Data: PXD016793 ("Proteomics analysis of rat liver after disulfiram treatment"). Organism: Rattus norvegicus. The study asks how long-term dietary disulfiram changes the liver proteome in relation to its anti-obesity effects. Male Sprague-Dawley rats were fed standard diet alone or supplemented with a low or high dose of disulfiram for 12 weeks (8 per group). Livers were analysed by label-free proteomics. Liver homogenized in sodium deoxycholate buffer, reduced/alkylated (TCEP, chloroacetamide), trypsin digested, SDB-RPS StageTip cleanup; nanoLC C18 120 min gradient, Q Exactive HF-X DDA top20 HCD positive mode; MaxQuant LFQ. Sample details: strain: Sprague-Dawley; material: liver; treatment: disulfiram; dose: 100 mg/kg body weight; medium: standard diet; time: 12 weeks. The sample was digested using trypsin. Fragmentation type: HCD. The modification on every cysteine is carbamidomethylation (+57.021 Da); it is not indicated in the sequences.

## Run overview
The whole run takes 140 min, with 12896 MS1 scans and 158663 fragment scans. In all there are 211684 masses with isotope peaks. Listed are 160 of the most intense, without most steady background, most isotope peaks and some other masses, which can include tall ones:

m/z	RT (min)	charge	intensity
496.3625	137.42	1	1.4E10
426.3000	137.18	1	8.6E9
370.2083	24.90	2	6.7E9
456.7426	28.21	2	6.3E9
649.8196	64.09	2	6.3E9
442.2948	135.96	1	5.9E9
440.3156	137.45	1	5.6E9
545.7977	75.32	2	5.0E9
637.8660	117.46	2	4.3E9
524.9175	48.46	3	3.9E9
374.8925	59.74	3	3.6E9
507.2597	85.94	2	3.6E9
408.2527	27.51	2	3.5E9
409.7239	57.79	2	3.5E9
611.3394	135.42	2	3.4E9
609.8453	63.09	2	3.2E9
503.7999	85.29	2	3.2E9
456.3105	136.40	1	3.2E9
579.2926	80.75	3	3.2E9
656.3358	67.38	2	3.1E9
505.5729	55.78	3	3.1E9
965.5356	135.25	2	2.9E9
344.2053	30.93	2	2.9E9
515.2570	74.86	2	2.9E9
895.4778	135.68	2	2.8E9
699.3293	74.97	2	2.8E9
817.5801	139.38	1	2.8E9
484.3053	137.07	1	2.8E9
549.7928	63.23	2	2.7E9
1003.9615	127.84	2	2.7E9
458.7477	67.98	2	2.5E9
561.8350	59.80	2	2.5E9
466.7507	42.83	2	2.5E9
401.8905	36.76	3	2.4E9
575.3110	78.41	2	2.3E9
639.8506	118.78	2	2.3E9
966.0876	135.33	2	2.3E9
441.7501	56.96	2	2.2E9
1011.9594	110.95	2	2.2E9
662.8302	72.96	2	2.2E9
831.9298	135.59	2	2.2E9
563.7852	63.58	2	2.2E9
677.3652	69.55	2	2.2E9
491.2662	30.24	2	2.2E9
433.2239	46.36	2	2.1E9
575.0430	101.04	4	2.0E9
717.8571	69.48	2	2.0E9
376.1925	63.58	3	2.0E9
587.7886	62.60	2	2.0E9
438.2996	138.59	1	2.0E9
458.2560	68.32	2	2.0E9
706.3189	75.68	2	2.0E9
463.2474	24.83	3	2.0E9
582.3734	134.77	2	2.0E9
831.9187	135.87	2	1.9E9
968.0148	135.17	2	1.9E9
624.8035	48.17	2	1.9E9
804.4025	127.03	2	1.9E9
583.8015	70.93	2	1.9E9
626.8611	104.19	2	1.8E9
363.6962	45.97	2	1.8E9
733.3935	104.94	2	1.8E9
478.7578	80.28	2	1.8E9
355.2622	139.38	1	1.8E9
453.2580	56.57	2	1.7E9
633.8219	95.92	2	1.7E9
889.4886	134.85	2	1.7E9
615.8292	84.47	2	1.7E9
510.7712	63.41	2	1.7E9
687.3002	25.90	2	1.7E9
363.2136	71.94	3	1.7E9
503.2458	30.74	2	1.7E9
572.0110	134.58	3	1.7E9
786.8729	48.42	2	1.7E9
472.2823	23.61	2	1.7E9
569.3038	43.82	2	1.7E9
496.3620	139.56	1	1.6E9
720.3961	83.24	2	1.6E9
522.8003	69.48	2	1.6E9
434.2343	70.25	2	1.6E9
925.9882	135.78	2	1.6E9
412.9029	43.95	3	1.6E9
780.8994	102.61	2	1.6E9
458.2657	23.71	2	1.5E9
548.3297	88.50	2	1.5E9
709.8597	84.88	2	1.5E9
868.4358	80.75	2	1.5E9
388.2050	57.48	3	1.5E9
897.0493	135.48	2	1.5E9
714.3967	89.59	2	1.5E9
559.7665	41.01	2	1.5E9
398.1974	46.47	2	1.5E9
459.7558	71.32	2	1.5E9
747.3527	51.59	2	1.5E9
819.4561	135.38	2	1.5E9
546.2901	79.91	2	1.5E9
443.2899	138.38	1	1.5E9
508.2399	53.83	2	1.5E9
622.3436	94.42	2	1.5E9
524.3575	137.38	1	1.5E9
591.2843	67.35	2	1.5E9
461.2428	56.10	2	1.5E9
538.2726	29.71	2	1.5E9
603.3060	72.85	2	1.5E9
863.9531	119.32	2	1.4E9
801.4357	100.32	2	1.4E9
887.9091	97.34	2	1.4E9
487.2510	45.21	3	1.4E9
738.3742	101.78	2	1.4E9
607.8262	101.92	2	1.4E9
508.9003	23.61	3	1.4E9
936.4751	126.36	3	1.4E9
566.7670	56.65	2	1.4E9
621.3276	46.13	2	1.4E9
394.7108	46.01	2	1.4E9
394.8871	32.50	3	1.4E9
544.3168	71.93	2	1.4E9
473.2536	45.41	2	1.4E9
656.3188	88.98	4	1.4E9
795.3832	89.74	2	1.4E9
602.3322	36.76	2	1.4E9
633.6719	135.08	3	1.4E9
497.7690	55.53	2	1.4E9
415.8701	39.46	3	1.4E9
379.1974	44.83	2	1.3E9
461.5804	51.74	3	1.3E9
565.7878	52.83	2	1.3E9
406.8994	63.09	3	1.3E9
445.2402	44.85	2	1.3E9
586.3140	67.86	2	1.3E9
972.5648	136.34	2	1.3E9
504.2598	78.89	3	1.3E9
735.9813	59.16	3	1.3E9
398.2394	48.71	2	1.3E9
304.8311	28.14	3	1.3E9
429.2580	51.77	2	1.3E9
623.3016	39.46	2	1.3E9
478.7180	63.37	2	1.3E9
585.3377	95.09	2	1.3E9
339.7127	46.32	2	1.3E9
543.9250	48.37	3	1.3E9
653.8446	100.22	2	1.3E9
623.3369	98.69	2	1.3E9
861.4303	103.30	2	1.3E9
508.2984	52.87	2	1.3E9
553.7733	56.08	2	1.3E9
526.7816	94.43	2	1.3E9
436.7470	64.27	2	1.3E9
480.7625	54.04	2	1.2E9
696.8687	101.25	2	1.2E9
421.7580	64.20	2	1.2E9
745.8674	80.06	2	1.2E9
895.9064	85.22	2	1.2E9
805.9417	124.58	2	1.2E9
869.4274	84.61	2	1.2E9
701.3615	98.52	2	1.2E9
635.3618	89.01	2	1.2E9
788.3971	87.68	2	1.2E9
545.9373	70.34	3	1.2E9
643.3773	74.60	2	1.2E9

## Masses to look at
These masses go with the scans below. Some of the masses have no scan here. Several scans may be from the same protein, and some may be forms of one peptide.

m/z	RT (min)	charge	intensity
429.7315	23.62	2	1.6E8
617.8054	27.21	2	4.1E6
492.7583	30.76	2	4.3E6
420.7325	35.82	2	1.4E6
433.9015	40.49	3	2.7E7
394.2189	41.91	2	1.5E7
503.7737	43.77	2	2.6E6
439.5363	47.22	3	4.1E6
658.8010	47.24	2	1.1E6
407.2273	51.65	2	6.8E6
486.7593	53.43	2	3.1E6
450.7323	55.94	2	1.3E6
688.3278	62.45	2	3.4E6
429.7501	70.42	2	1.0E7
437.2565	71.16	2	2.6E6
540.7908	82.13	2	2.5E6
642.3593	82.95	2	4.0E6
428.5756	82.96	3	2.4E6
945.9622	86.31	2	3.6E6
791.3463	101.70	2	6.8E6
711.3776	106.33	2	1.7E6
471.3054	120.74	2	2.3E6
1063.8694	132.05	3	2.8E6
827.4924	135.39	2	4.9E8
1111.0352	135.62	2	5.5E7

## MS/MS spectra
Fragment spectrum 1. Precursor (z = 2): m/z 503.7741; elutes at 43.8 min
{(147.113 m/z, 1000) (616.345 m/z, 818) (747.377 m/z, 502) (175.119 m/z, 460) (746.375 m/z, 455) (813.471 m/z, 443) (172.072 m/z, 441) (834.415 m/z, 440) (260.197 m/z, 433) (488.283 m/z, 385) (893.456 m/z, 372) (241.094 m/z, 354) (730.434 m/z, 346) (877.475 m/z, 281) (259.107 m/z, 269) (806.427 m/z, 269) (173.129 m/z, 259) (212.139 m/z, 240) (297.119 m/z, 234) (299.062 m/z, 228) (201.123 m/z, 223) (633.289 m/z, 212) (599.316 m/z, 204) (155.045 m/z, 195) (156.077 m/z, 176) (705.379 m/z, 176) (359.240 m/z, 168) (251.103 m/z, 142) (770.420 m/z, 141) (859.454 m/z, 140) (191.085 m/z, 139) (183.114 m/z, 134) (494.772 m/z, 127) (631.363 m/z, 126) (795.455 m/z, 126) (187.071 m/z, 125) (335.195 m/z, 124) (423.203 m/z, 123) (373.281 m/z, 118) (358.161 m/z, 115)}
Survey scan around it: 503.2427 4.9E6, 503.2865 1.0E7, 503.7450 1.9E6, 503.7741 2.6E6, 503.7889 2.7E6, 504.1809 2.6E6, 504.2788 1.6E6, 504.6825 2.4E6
Candidates:
#1 ISTGAELSTK (99%)
Source protein: MAP7 domain-containing protein 1 (Map7d1, A0A8I5ZM56)
Marked peaks: 147.113 = y_1; 173.129 = a_2; 183.114 = b_2-H2O; 201.123 = b_2; 335.195 = y_3; 494.772 = precursor-H2O^2; 705.379 = y_7; 806.427 = y_8; 893.456 = y_9
Probably mixed in: GNSMQEALR [z=2] - 172.072 = b_2; 175.119 = y_1; 359.240 = y_3; 488.283 = y_4; 616.345 = y_5; 747.377 = y_6; 834.415 = y_7

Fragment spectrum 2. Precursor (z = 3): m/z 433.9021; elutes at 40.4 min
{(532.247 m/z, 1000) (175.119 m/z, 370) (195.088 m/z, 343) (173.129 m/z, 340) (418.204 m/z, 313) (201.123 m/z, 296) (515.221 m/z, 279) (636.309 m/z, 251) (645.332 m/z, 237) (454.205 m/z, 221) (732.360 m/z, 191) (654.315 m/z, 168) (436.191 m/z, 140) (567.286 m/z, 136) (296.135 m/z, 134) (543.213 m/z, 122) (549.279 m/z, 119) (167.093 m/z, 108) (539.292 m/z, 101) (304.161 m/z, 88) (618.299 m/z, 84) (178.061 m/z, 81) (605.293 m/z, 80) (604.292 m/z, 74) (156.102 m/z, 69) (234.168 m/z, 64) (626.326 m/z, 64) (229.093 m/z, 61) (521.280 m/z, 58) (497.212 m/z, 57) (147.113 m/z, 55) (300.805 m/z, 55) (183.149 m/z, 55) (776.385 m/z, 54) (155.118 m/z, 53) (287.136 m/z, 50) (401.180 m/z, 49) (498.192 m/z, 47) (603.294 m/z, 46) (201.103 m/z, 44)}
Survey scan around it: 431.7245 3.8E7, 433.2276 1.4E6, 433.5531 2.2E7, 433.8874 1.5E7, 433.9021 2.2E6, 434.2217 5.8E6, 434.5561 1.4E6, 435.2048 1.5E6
Candidates: no confident match
Seems to contain ions of: GHTTGLSLNNER [z=3] - 175.119 = y_1; 195.088 = b_2; 296.135 = b_3; 304.161 = y_2; 418.204 = y_3; 454.205 = b_5; 532.247 = y_4; 567.286 = b_6; 645.332 = y_5; 732.360 = y_6

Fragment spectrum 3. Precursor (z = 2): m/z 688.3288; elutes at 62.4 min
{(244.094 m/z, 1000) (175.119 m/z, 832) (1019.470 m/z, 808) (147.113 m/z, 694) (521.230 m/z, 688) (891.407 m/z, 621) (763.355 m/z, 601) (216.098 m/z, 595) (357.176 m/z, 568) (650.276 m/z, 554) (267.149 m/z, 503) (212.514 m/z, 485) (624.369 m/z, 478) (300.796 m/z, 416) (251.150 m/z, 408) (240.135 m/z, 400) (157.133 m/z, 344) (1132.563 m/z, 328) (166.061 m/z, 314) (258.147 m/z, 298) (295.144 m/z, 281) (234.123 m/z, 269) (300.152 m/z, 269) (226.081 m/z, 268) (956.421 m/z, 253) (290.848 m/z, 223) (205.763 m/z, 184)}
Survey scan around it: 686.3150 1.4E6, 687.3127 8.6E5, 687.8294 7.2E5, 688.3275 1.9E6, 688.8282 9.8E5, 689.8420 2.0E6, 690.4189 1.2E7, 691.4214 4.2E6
Candidates:
#1 NELQQLEGSSDR (99%)
Source protein: DNA repair protein RAD50 (Rad50, Q9JIL8)
Marked peaks: 175.119 = y_1; 216.098 = a_2; 226.081 = b_2-H2O; 244.094 = b_2; 357.176 = b_3; 521.230 = y_5; 650.276 = y_6; 763.355 = y_7; 891.407 = y_8; 1019.470 = y_9; 1132.563 = y_10

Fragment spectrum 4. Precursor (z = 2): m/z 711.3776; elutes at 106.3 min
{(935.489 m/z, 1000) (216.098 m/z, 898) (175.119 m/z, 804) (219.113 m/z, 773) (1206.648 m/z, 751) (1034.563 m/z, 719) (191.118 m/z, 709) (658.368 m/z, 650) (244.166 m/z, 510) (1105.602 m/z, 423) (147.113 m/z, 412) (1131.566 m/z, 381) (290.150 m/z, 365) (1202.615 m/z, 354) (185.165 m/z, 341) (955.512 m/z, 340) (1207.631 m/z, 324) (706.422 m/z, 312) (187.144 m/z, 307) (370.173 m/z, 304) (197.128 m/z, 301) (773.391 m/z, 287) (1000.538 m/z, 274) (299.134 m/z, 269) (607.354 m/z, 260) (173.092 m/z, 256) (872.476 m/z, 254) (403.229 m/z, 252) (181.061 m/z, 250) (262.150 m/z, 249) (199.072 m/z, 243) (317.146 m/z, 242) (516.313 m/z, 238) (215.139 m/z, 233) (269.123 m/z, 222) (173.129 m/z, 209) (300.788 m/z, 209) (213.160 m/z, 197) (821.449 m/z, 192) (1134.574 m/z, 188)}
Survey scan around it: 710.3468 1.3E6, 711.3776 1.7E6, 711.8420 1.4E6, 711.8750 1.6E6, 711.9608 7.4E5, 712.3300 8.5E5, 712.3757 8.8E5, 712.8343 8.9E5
Candidates:
#1 SQTAVNDVFTALR (90%)
Source protein: Sec1 family domain containing 2 (Scfd2, Q5U2R9)
Marked peaks: 173.092 = internal TA; 175.119 = y_1; 199.072 = b_2-NH3; 216.098 = b_2; 299.134 = b_3-H2O; 317.146 = b_3; 370.173 = b_4-H2O; 607.354 = y_5; 706.422 = y_6; 821.449 = y_7; 935.489 = y_8; 1034.563 = y_9; 1105.602 = y_10; 1206.648 = y_11

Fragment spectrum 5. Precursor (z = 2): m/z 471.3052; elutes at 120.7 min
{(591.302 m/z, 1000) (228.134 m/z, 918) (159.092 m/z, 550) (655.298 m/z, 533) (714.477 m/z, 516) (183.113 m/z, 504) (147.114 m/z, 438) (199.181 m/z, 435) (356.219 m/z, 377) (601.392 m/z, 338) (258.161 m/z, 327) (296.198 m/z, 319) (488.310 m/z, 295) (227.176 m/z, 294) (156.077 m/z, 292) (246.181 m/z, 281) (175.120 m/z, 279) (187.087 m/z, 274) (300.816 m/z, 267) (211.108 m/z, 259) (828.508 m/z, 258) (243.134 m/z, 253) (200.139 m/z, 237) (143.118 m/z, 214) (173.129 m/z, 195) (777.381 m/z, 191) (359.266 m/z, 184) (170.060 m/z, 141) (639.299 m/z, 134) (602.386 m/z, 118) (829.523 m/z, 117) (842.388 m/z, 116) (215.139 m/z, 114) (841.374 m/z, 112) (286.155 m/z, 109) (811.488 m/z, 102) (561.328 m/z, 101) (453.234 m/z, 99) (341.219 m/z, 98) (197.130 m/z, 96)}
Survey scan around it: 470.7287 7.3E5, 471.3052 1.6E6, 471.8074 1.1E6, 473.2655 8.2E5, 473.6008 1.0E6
Candidates:
#1 LNILEIVK (98%)
Source protein: GA binding protein transcription factor subunit alpha (Gabpa, D4ACQ9)
Marked peaks: 147.114 = y_1; 200.139 = a_2; 211.108 = b_2-NH3; 228.134 = b_2; 246.181 = y_2; 341.219 = b_3; 356.219 = internal ILE; 359.266 = y_3; 488.310 = y_4; 601.392 = y_5; 714.477 = y_6; 811.488 = y_7-NH3

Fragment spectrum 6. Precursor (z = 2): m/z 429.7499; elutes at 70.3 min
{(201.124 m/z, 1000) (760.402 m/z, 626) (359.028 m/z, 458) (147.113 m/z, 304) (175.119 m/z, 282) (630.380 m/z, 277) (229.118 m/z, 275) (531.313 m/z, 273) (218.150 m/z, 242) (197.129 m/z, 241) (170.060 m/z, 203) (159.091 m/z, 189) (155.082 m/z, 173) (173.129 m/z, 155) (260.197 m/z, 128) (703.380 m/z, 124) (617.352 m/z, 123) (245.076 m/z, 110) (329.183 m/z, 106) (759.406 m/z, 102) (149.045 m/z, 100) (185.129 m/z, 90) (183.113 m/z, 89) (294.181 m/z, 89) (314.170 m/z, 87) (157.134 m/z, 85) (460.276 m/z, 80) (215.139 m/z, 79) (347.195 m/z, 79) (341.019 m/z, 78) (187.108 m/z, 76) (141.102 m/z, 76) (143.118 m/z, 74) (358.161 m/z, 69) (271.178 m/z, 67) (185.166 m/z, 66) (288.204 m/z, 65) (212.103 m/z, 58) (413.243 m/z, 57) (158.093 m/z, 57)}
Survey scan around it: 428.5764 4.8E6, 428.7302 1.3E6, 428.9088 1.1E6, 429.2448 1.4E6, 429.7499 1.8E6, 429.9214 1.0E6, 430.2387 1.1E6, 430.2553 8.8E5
Candidates:
#1 DLVAIEAK (95%)
Source protein: Spectrin beta chain (Sptbn1, A6JQC5)
Marked peaks: 147.113 = y_1; 201.124 = a_2; 218.150 = y_2; 229.118 = b_2; 314.170 = internal AIE; 329.183 = y_3-H2O; 347.195 = y_3; 413.243 = internal VAIE; 460.276 = y_4; 531.313 = y_5; 630.380 = y_6

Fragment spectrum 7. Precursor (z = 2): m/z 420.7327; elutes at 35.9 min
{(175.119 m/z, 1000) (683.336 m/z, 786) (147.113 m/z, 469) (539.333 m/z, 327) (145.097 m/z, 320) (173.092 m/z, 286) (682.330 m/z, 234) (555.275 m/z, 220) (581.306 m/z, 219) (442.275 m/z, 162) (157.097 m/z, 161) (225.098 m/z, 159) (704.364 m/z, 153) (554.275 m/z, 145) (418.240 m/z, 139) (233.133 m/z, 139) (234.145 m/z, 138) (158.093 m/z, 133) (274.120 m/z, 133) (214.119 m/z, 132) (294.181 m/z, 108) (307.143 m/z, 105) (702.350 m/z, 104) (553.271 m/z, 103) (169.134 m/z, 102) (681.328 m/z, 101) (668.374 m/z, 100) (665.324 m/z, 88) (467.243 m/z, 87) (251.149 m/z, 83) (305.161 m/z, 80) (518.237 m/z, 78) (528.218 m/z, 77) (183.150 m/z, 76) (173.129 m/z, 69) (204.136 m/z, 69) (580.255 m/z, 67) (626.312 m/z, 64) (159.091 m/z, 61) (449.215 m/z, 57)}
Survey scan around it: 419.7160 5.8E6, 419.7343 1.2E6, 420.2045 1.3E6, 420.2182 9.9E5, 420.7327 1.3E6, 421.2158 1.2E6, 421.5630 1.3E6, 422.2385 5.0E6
Candidates:
#1 TAEPPAVR (95%)
Source protein: Damage-control phosphatase ARMT1 (Armt1, Q6AYT5)
Marked peaks: 145.097 = a_2; 158.093 = y_1-NH3; 173.092 = b_2; 175.119 = y_1; 442.275 = y_4; 539.333 = y_5; 668.374 = y_6

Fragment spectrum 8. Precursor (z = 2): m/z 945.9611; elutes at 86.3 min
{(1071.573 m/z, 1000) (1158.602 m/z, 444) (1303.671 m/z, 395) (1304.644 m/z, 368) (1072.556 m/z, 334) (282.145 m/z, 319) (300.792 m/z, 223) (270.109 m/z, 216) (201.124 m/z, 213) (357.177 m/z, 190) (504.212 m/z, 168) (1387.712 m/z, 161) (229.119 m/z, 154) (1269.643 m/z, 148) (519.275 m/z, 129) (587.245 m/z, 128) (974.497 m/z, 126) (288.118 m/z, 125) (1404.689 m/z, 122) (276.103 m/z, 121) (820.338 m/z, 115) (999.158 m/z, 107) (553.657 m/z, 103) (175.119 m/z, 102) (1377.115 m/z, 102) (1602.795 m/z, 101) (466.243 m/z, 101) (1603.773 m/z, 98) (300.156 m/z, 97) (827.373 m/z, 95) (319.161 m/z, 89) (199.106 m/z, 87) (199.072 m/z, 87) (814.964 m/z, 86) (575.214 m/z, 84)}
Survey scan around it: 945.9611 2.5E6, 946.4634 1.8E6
Candidates:
#1 DIQM[+15.9949]TQSPPSLSASLGDK (90%)
Source protein: Ig-like domain-containing protein (B2RZB2)
Marked peaks: 201.124 = a_2; 229.119 = b_2; 276.103 = internal QM[+15.9949]; 282.145 = internal SPP; 319.161 = y_3; 357.177 = b_3; 504.212 = b_4; 519.275 = y_5; 587.245 = b_5-H2O; 820.338 = b_7; 974.497 = y_10; 1071.573 = y_11; 1158.602 = y_12; 1269.643 = y_13-NH3; 1387.712 = y_14

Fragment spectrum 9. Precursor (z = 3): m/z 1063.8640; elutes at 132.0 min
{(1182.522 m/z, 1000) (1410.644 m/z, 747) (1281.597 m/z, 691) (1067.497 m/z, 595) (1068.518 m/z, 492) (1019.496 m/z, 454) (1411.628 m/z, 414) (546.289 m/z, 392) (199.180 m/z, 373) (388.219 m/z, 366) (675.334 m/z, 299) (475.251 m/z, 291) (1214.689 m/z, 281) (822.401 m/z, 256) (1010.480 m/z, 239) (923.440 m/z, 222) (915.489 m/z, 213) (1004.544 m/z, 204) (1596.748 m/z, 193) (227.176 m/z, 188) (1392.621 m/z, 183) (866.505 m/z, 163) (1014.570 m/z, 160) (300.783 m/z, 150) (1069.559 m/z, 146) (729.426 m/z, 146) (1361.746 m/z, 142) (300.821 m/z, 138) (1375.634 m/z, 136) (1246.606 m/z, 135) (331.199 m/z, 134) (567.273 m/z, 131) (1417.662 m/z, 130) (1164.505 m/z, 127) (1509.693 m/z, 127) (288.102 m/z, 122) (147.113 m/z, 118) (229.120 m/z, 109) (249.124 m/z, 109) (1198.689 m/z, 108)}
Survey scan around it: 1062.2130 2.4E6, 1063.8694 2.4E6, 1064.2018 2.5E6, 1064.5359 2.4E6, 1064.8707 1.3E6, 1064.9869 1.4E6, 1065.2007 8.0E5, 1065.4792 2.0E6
Candidates:
#1 LISQTGPVHAPIFTMSVEVDGSTFEASGPSK (99%)
Source protein: Interleukin enhancer-binding factor 3 (Ilf3, Q9JIL3)
Marked peaks: 147.113 = y_1; 199.180 = a_2; 227.176 = b_2; 229.120 = y_5-H2O^2; 249.124 = internal FT; 331.199 = y_3; 388.219 = y_4; 475.251 = y_5; 546.289 = y_6; 675.334 = y_7; 822.401 = y_8; 915.489 = b_9-H2O; 923.440 = y_9; 1004.544 = b_10; 1010.480 = y_10; 1067.497 = y_11; 1164.505 = y_12-H2O; 1182.522 = y_12; 1214.689 = b_12; 1281.597 = y_13; 1361.746 = b_13; 1392.621 = y_14-H2O; 1410.644 = y_14; 1509.693 = y_15; 1596.748 = y_16

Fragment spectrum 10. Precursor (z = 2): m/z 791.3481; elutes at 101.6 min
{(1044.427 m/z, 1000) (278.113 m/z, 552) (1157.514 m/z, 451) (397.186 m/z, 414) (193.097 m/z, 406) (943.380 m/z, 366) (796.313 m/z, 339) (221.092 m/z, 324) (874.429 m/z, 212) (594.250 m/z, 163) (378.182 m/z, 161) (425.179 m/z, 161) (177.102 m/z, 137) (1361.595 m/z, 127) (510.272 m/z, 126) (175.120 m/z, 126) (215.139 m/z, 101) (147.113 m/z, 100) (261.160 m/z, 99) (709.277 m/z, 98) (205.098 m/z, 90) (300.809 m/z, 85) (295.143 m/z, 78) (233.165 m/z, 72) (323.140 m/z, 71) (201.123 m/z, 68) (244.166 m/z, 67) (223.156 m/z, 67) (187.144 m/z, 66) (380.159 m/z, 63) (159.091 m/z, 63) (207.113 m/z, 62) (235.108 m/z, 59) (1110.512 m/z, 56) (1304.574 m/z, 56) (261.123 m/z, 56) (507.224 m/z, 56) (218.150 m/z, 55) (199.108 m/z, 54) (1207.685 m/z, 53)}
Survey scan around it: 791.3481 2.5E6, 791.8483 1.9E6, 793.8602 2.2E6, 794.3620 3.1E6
Candidates:
#1 GYGFITFSDSECAK (99%)
Source protein: RNA-binding protein 39 (Rbm39, Q5BJP4)
Marked peaks: 147.113 = y_1; 177.102 = internal GF-CO; 187.144 = internal IT-CO; 193.097 = a_2; 201.123 = y_2-NH3; 205.098 = internal GF; 207.113 = internal FS-CO; 215.139 = internal IT; 218.150 = y_2; 221.092 = b_2; 233.165 = internal FI-CO; 235.108 = internal FS; 261.160 = internal FI; 278.113 = b_3; 378.182 = y_3; 397.186 = a_4; 425.179 = b_4; 507.224 = y_4; 594.250 = y_5; 709.277 = y_6; 796.313 = y_7; 943.380 = y_8; 1044.427 = y_9; 1157.514 = y_10; 1304.574 = y_11; 1361.595 = y_12

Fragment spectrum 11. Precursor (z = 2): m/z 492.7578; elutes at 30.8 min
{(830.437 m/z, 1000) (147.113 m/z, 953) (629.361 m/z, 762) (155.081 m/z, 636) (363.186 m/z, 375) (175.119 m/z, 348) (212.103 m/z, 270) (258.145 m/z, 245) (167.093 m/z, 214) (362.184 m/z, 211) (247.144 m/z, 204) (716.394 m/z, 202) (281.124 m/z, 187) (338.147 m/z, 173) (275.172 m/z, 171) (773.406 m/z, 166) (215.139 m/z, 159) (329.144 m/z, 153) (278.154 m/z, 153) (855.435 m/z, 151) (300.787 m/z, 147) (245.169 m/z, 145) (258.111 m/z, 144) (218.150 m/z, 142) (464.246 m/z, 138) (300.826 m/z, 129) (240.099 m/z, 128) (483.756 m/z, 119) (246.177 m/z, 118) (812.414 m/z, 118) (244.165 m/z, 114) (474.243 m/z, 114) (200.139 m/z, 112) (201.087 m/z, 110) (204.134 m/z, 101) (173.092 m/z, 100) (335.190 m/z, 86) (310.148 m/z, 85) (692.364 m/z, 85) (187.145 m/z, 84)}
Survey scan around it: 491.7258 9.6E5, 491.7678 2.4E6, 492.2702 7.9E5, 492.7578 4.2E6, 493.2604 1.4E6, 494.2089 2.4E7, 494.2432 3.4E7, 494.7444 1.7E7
Candidates:
#1 GPGGSPSGLQK (99%)
Source protein: Protein phosphatase 1 regulatory subunit 14A (Ppp1r14a, Q99MC0)
Marked peaks: 147.113 = y_1; 155.081 = b_2; 212.103 = b_3; 258.145 = y_2-NH3; 275.172 = y_2; 329.144 = internal GSPS; 338.147 = b_5-H2O; 464.246 = y_10^2; 483.756 = precursor-H2O^2; 629.361 = y_6; 716.394 = y_7; 830.437 = y_9

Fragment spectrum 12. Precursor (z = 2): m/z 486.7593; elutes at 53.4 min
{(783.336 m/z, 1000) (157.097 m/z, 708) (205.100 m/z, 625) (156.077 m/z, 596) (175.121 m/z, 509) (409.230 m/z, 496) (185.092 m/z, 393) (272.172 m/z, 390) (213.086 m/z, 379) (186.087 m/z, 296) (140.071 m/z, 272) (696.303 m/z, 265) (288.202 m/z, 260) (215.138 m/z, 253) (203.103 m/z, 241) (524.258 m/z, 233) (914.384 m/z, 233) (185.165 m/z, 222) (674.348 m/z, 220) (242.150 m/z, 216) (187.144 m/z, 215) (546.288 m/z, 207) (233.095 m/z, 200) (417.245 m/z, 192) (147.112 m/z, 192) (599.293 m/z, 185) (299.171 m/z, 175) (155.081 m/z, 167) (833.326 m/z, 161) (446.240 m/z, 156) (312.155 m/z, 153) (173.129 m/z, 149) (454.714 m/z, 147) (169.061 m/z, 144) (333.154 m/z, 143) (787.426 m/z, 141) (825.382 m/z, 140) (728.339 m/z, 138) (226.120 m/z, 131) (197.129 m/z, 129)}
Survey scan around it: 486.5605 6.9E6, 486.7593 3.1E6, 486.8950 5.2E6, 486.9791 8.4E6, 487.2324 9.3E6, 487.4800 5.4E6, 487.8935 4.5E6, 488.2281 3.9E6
Candidates:
#1 ANLQELER (99%)
Source protein: von Willebrand factor (Vwf, F1M957)
Marked peaks: 169.061 = b_2-NH3; 175.121 = y_1; 186.087 = b_2; 299.171 = b_3; 417.245 = y_3; 546.288 = y_4; 674.348 = y_5; 787.426 = y_6
Probably mixed in: ETVITMSGDDHPR [z=3] - 272.172 = y_2; 409.230 = y_3; 524.258 = y_4; 696.303 = y_6; 783.336 = y_7

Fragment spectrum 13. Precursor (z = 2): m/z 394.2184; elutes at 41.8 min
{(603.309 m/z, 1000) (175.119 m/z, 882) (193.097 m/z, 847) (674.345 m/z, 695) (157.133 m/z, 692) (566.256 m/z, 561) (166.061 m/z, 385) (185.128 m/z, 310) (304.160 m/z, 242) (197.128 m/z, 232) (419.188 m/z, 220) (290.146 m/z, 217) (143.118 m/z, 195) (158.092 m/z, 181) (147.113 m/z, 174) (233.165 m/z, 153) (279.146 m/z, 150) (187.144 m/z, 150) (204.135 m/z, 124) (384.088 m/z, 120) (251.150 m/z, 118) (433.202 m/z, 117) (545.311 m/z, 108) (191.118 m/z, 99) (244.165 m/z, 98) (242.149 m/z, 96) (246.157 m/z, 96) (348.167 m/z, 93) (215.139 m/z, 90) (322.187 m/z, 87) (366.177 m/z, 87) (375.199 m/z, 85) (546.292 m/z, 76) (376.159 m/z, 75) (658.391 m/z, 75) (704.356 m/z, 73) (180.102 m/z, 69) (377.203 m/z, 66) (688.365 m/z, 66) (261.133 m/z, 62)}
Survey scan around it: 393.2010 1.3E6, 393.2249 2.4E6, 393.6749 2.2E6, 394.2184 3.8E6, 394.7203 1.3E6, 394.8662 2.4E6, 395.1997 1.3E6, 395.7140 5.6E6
Candidates:
#1 LAGIEER (95%)
Source protein: Spectrin beta chain (Sptbn1, A6JQC5)
Marked peaks: 157.133 = a_2; 158.092 = y_1-NH3; 175.119 = y_1; 185.128 = b_2; 242.149 = b_3; 304.160 = y_2; 433.202 = y_3; 546.292 = y_4; 603.309 = y_5; 674.345 = y_6

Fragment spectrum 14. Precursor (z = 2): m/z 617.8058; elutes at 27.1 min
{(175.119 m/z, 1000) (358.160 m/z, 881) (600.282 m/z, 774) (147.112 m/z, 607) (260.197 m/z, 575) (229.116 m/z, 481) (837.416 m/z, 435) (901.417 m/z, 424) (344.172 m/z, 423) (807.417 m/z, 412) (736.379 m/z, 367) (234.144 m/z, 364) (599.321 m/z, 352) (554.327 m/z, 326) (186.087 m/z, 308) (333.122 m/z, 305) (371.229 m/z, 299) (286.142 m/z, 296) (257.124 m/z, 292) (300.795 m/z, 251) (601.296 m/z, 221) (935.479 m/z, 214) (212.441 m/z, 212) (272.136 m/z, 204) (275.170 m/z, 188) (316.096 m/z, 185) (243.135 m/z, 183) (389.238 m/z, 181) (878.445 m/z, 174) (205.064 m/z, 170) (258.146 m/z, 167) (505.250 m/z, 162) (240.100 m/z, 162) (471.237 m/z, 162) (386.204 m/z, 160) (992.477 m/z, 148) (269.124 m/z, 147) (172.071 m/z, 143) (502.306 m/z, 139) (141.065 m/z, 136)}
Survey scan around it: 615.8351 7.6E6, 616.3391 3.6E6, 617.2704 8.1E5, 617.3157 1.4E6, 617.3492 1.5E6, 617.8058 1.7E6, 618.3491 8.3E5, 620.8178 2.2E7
Candidates: unknown

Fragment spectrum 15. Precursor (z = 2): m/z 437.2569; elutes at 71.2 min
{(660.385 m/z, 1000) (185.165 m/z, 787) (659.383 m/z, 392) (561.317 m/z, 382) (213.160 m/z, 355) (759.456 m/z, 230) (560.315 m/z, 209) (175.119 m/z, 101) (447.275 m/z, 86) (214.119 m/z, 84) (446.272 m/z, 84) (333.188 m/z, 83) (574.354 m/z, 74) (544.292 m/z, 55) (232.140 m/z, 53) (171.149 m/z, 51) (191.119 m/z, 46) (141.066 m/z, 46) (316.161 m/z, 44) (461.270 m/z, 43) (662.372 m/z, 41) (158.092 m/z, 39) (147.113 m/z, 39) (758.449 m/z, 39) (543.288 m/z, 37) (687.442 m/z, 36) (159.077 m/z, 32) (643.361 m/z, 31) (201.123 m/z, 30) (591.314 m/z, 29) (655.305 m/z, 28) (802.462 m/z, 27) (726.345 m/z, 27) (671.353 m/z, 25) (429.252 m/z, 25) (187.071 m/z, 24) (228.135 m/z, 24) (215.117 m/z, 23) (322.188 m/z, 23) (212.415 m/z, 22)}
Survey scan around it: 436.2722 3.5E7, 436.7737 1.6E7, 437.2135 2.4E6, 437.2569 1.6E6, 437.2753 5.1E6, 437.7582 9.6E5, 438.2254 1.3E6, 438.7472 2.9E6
Candidates:
#1 ADIINSLK (90%)
Source protein: Damage-control phosphatase ARMT1 (Armt1, Q6AYT5)
Marked peaks: 147.113 = y_1; 159.077 = a_2; 187.071 = b_2; 461.270 = y_4; 574.354 = y_5; 687.442 = y_6; 802.462 = y_7
Probably mixed in: IVVNLTGR [z=2] - 175.119 = y_1; 213.160 = b_2; 232.140 = y_2; 333.188 = y_3; 446.272 = y_4; 560.315 = y_5; 659.383 = y_6; 758.449 = y_7

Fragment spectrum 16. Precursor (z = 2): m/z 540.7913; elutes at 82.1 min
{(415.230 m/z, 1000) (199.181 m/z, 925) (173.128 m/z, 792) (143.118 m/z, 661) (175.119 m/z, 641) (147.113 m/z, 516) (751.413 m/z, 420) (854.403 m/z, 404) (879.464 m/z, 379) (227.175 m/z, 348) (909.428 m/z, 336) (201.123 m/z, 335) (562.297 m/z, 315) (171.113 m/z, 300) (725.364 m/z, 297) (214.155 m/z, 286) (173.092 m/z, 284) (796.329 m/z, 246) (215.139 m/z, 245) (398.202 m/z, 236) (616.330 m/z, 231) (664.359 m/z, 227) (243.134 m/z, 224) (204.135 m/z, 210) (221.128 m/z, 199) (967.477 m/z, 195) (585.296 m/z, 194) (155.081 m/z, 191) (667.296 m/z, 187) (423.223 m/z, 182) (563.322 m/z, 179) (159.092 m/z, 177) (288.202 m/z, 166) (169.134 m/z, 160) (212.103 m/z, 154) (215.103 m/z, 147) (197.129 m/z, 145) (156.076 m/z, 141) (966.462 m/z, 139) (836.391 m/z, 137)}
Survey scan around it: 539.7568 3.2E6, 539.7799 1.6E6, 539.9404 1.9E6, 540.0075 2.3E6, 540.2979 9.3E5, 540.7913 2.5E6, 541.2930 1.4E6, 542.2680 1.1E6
Candidates:
#1 ILEYFPNGK (99%)
Source protein: CD48 antigen (Cd48, P10252)
Marked peaks: 147.113 = y_1; 199.181 = a_2; 204.135 = y_2; 227.175 = b_2; 398.202 = y_4-NH3; 415.230 = y_4; 562.297 = y_5; 725.364 = y_6; 836.391 = y_7-H2O; 854.403 = y_7

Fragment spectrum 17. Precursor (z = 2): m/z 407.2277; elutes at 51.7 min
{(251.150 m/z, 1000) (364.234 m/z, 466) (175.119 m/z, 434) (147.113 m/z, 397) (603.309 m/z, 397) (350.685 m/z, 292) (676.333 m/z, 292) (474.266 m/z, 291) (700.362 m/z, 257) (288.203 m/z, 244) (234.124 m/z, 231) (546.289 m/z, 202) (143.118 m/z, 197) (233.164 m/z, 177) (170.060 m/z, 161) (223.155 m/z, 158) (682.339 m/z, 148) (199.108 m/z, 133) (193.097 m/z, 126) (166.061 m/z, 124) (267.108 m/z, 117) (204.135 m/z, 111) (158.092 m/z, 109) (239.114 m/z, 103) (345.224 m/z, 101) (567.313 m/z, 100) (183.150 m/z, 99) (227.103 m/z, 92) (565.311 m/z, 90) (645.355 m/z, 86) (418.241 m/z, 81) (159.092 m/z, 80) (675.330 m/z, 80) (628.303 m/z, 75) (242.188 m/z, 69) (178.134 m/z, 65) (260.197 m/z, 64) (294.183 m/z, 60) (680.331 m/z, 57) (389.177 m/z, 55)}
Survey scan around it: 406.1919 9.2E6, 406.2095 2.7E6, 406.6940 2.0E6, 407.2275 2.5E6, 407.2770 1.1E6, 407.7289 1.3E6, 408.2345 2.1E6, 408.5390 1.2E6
Candidates:
#1 LPEELGR (90%)
Source protein: Spectrin beta chain (Sptbn1, A6JQC5)
Marked peaks: 158.092 = y_1-NH3; 175.119 = y_1; 183.150 = a_2; 345.224 = y_3; 350.685 = y_6^2; 474.266 = y_4; 603.309 = y_5; 700.362 = y_6

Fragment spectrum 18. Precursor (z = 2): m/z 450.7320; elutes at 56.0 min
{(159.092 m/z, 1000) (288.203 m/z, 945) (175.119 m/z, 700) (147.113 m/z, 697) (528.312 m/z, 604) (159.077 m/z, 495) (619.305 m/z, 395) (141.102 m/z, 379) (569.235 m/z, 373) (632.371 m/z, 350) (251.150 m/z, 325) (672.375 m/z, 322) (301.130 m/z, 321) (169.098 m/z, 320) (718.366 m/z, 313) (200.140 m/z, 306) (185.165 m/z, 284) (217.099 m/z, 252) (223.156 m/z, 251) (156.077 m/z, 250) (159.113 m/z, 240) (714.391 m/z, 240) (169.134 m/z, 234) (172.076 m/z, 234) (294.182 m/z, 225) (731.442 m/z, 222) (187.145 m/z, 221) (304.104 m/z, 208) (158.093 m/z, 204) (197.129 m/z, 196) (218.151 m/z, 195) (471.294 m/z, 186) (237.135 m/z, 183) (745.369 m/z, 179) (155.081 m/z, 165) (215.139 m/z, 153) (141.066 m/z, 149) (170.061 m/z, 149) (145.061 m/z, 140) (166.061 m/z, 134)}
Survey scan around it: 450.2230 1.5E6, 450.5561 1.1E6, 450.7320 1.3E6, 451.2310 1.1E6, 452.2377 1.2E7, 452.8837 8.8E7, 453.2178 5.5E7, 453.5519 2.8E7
Candidates:
#1 DAWGPGVAK (85%)
Source protein: Transferrin receptor protein 1 (Tfrc, Q99376)
Marked peaks: 147.113 = y_1; 159.077 = a_2; 159.092 = imm(W); 200.140 = y_2-H2O; 218.151 = y_2; 471.294 = y_5; 528.312 = y_6; 714.391 = y_7

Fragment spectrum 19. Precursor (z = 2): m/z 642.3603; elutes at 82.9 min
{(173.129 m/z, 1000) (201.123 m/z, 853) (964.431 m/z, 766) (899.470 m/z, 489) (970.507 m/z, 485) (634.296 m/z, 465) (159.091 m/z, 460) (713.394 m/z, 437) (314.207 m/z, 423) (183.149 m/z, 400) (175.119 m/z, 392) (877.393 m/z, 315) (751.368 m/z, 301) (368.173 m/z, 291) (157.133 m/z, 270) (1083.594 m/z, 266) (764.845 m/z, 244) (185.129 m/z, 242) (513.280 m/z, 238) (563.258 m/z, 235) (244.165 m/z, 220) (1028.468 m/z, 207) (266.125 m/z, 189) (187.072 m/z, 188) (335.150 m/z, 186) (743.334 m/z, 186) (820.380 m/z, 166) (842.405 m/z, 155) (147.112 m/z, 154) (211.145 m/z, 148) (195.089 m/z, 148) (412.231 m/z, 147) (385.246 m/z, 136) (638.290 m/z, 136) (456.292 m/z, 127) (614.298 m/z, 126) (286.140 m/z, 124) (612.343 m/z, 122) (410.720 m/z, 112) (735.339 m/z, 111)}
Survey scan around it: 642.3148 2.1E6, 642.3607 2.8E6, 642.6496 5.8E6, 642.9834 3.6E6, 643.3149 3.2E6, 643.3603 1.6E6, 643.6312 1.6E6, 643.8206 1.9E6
Candidates:
#1 SILAWTVTHQK (99%)
Source protein: Alpha-galactosidase (Gla, A6IVG1)
Marked peaks: 147.112 = y_1; 157.133 = internal LA-CO; 159.091 = imm(W); 173.129 = a_2; 185.129 = internal LA; 201.123 = b_2; 266.125 = internal HQ; 314.207 = b_3; 385.246 = b_4; 412.231 = y_3; 513.280 = y_4; 612.343 = y_5; 713.394 = y_6; 899.470 = y_7; 970.507 = y_8; 1083.594 = y_9

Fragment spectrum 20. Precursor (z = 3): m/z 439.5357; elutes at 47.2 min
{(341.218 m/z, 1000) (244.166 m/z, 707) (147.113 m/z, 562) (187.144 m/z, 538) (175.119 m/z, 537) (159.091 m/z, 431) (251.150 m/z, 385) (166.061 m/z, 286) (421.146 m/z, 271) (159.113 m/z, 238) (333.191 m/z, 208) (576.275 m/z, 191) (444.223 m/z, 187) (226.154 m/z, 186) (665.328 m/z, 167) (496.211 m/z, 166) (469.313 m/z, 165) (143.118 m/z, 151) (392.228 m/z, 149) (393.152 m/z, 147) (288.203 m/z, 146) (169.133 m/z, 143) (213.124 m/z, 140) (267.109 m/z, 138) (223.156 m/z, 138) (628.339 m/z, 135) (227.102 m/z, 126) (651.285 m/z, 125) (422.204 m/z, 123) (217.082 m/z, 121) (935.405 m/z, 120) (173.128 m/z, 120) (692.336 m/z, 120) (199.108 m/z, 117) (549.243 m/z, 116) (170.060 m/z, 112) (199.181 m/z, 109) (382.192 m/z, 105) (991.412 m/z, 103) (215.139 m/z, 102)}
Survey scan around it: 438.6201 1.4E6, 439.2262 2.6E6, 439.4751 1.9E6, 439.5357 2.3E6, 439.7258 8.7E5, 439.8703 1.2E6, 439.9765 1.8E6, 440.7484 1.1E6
Candidates:
#1 MLHETEDQWK (90%)
Source protein: CD48 antigen (Cd48, P10252)
Marked peaks: 147.113 = y_1; 159.091 = imm(W); 333.191 = y_2; 382.192 = b_3; 444.223 = y_3-NH3; 576.275 = y_4; 935.405 = y_7

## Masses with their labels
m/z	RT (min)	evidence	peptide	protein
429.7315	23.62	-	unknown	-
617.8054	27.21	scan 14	unknown	-
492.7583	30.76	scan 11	GPGGSPSGLQK	Ppp1r14a
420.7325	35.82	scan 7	TAEPPAVR	Armt1
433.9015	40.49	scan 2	unknown	-
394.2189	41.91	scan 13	LAGIEER	Sptbn1
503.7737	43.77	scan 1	ISTGAELSTK	Map7d1
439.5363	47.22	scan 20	MLHETEDQWK	Cd48
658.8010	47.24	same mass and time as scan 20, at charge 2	MLHETEDQWK	Cd48
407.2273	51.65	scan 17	LPEELGR	Sptbn1
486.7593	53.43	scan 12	ANLQELER	Vwf
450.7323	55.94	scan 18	DAWGPGVAK	Tfrc
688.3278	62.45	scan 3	NELQQLEGSSDR	Rad50
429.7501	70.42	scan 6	DLVAIEAK	Sptbn1
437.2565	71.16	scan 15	ADIINSLK	Armt1
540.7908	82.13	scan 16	ILEYFPNGK	Cd48
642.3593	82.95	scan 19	SILAWTVTHQK	Gla
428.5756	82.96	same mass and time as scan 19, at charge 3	SILAWTVTHQK	Gla
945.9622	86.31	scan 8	DIQM[+15.9949]TQSPPSLSASLGDK	Ig-like domain-containing protein (B2RZB2)
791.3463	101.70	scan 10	GYGFITFSDSECAK	Rbm39
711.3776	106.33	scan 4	SQTAVNDVFTALR	Scfd2
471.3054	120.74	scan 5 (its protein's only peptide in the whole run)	LNILEIVK	Gabpa (rests on one peptide)
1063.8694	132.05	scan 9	LISQTGPVHAPIFTMSVEVDGSTFEASGPSK	Ilf3
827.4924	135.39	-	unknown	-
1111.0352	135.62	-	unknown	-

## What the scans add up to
- Scans 6, 13 and 17: 3 peptides of Spectrin beta chain (Sptbn1, A6JQC5). These scans cover residues 824-830, 1004-1011 and 1828-1834 of its 2363 residues.
- Scans 7 and 15: 2 peptides of Damage-control phosphatase ARMT1 (Armt1, Q6AYT5). These scans cover residues 207-214 and 238-245 of its 439 residues.
- Scans 16 and 20: 2 peptides of CD48 antigen (Cd48, P10252). These scans cover residues 64-72 and 110-119 of its 240 residues.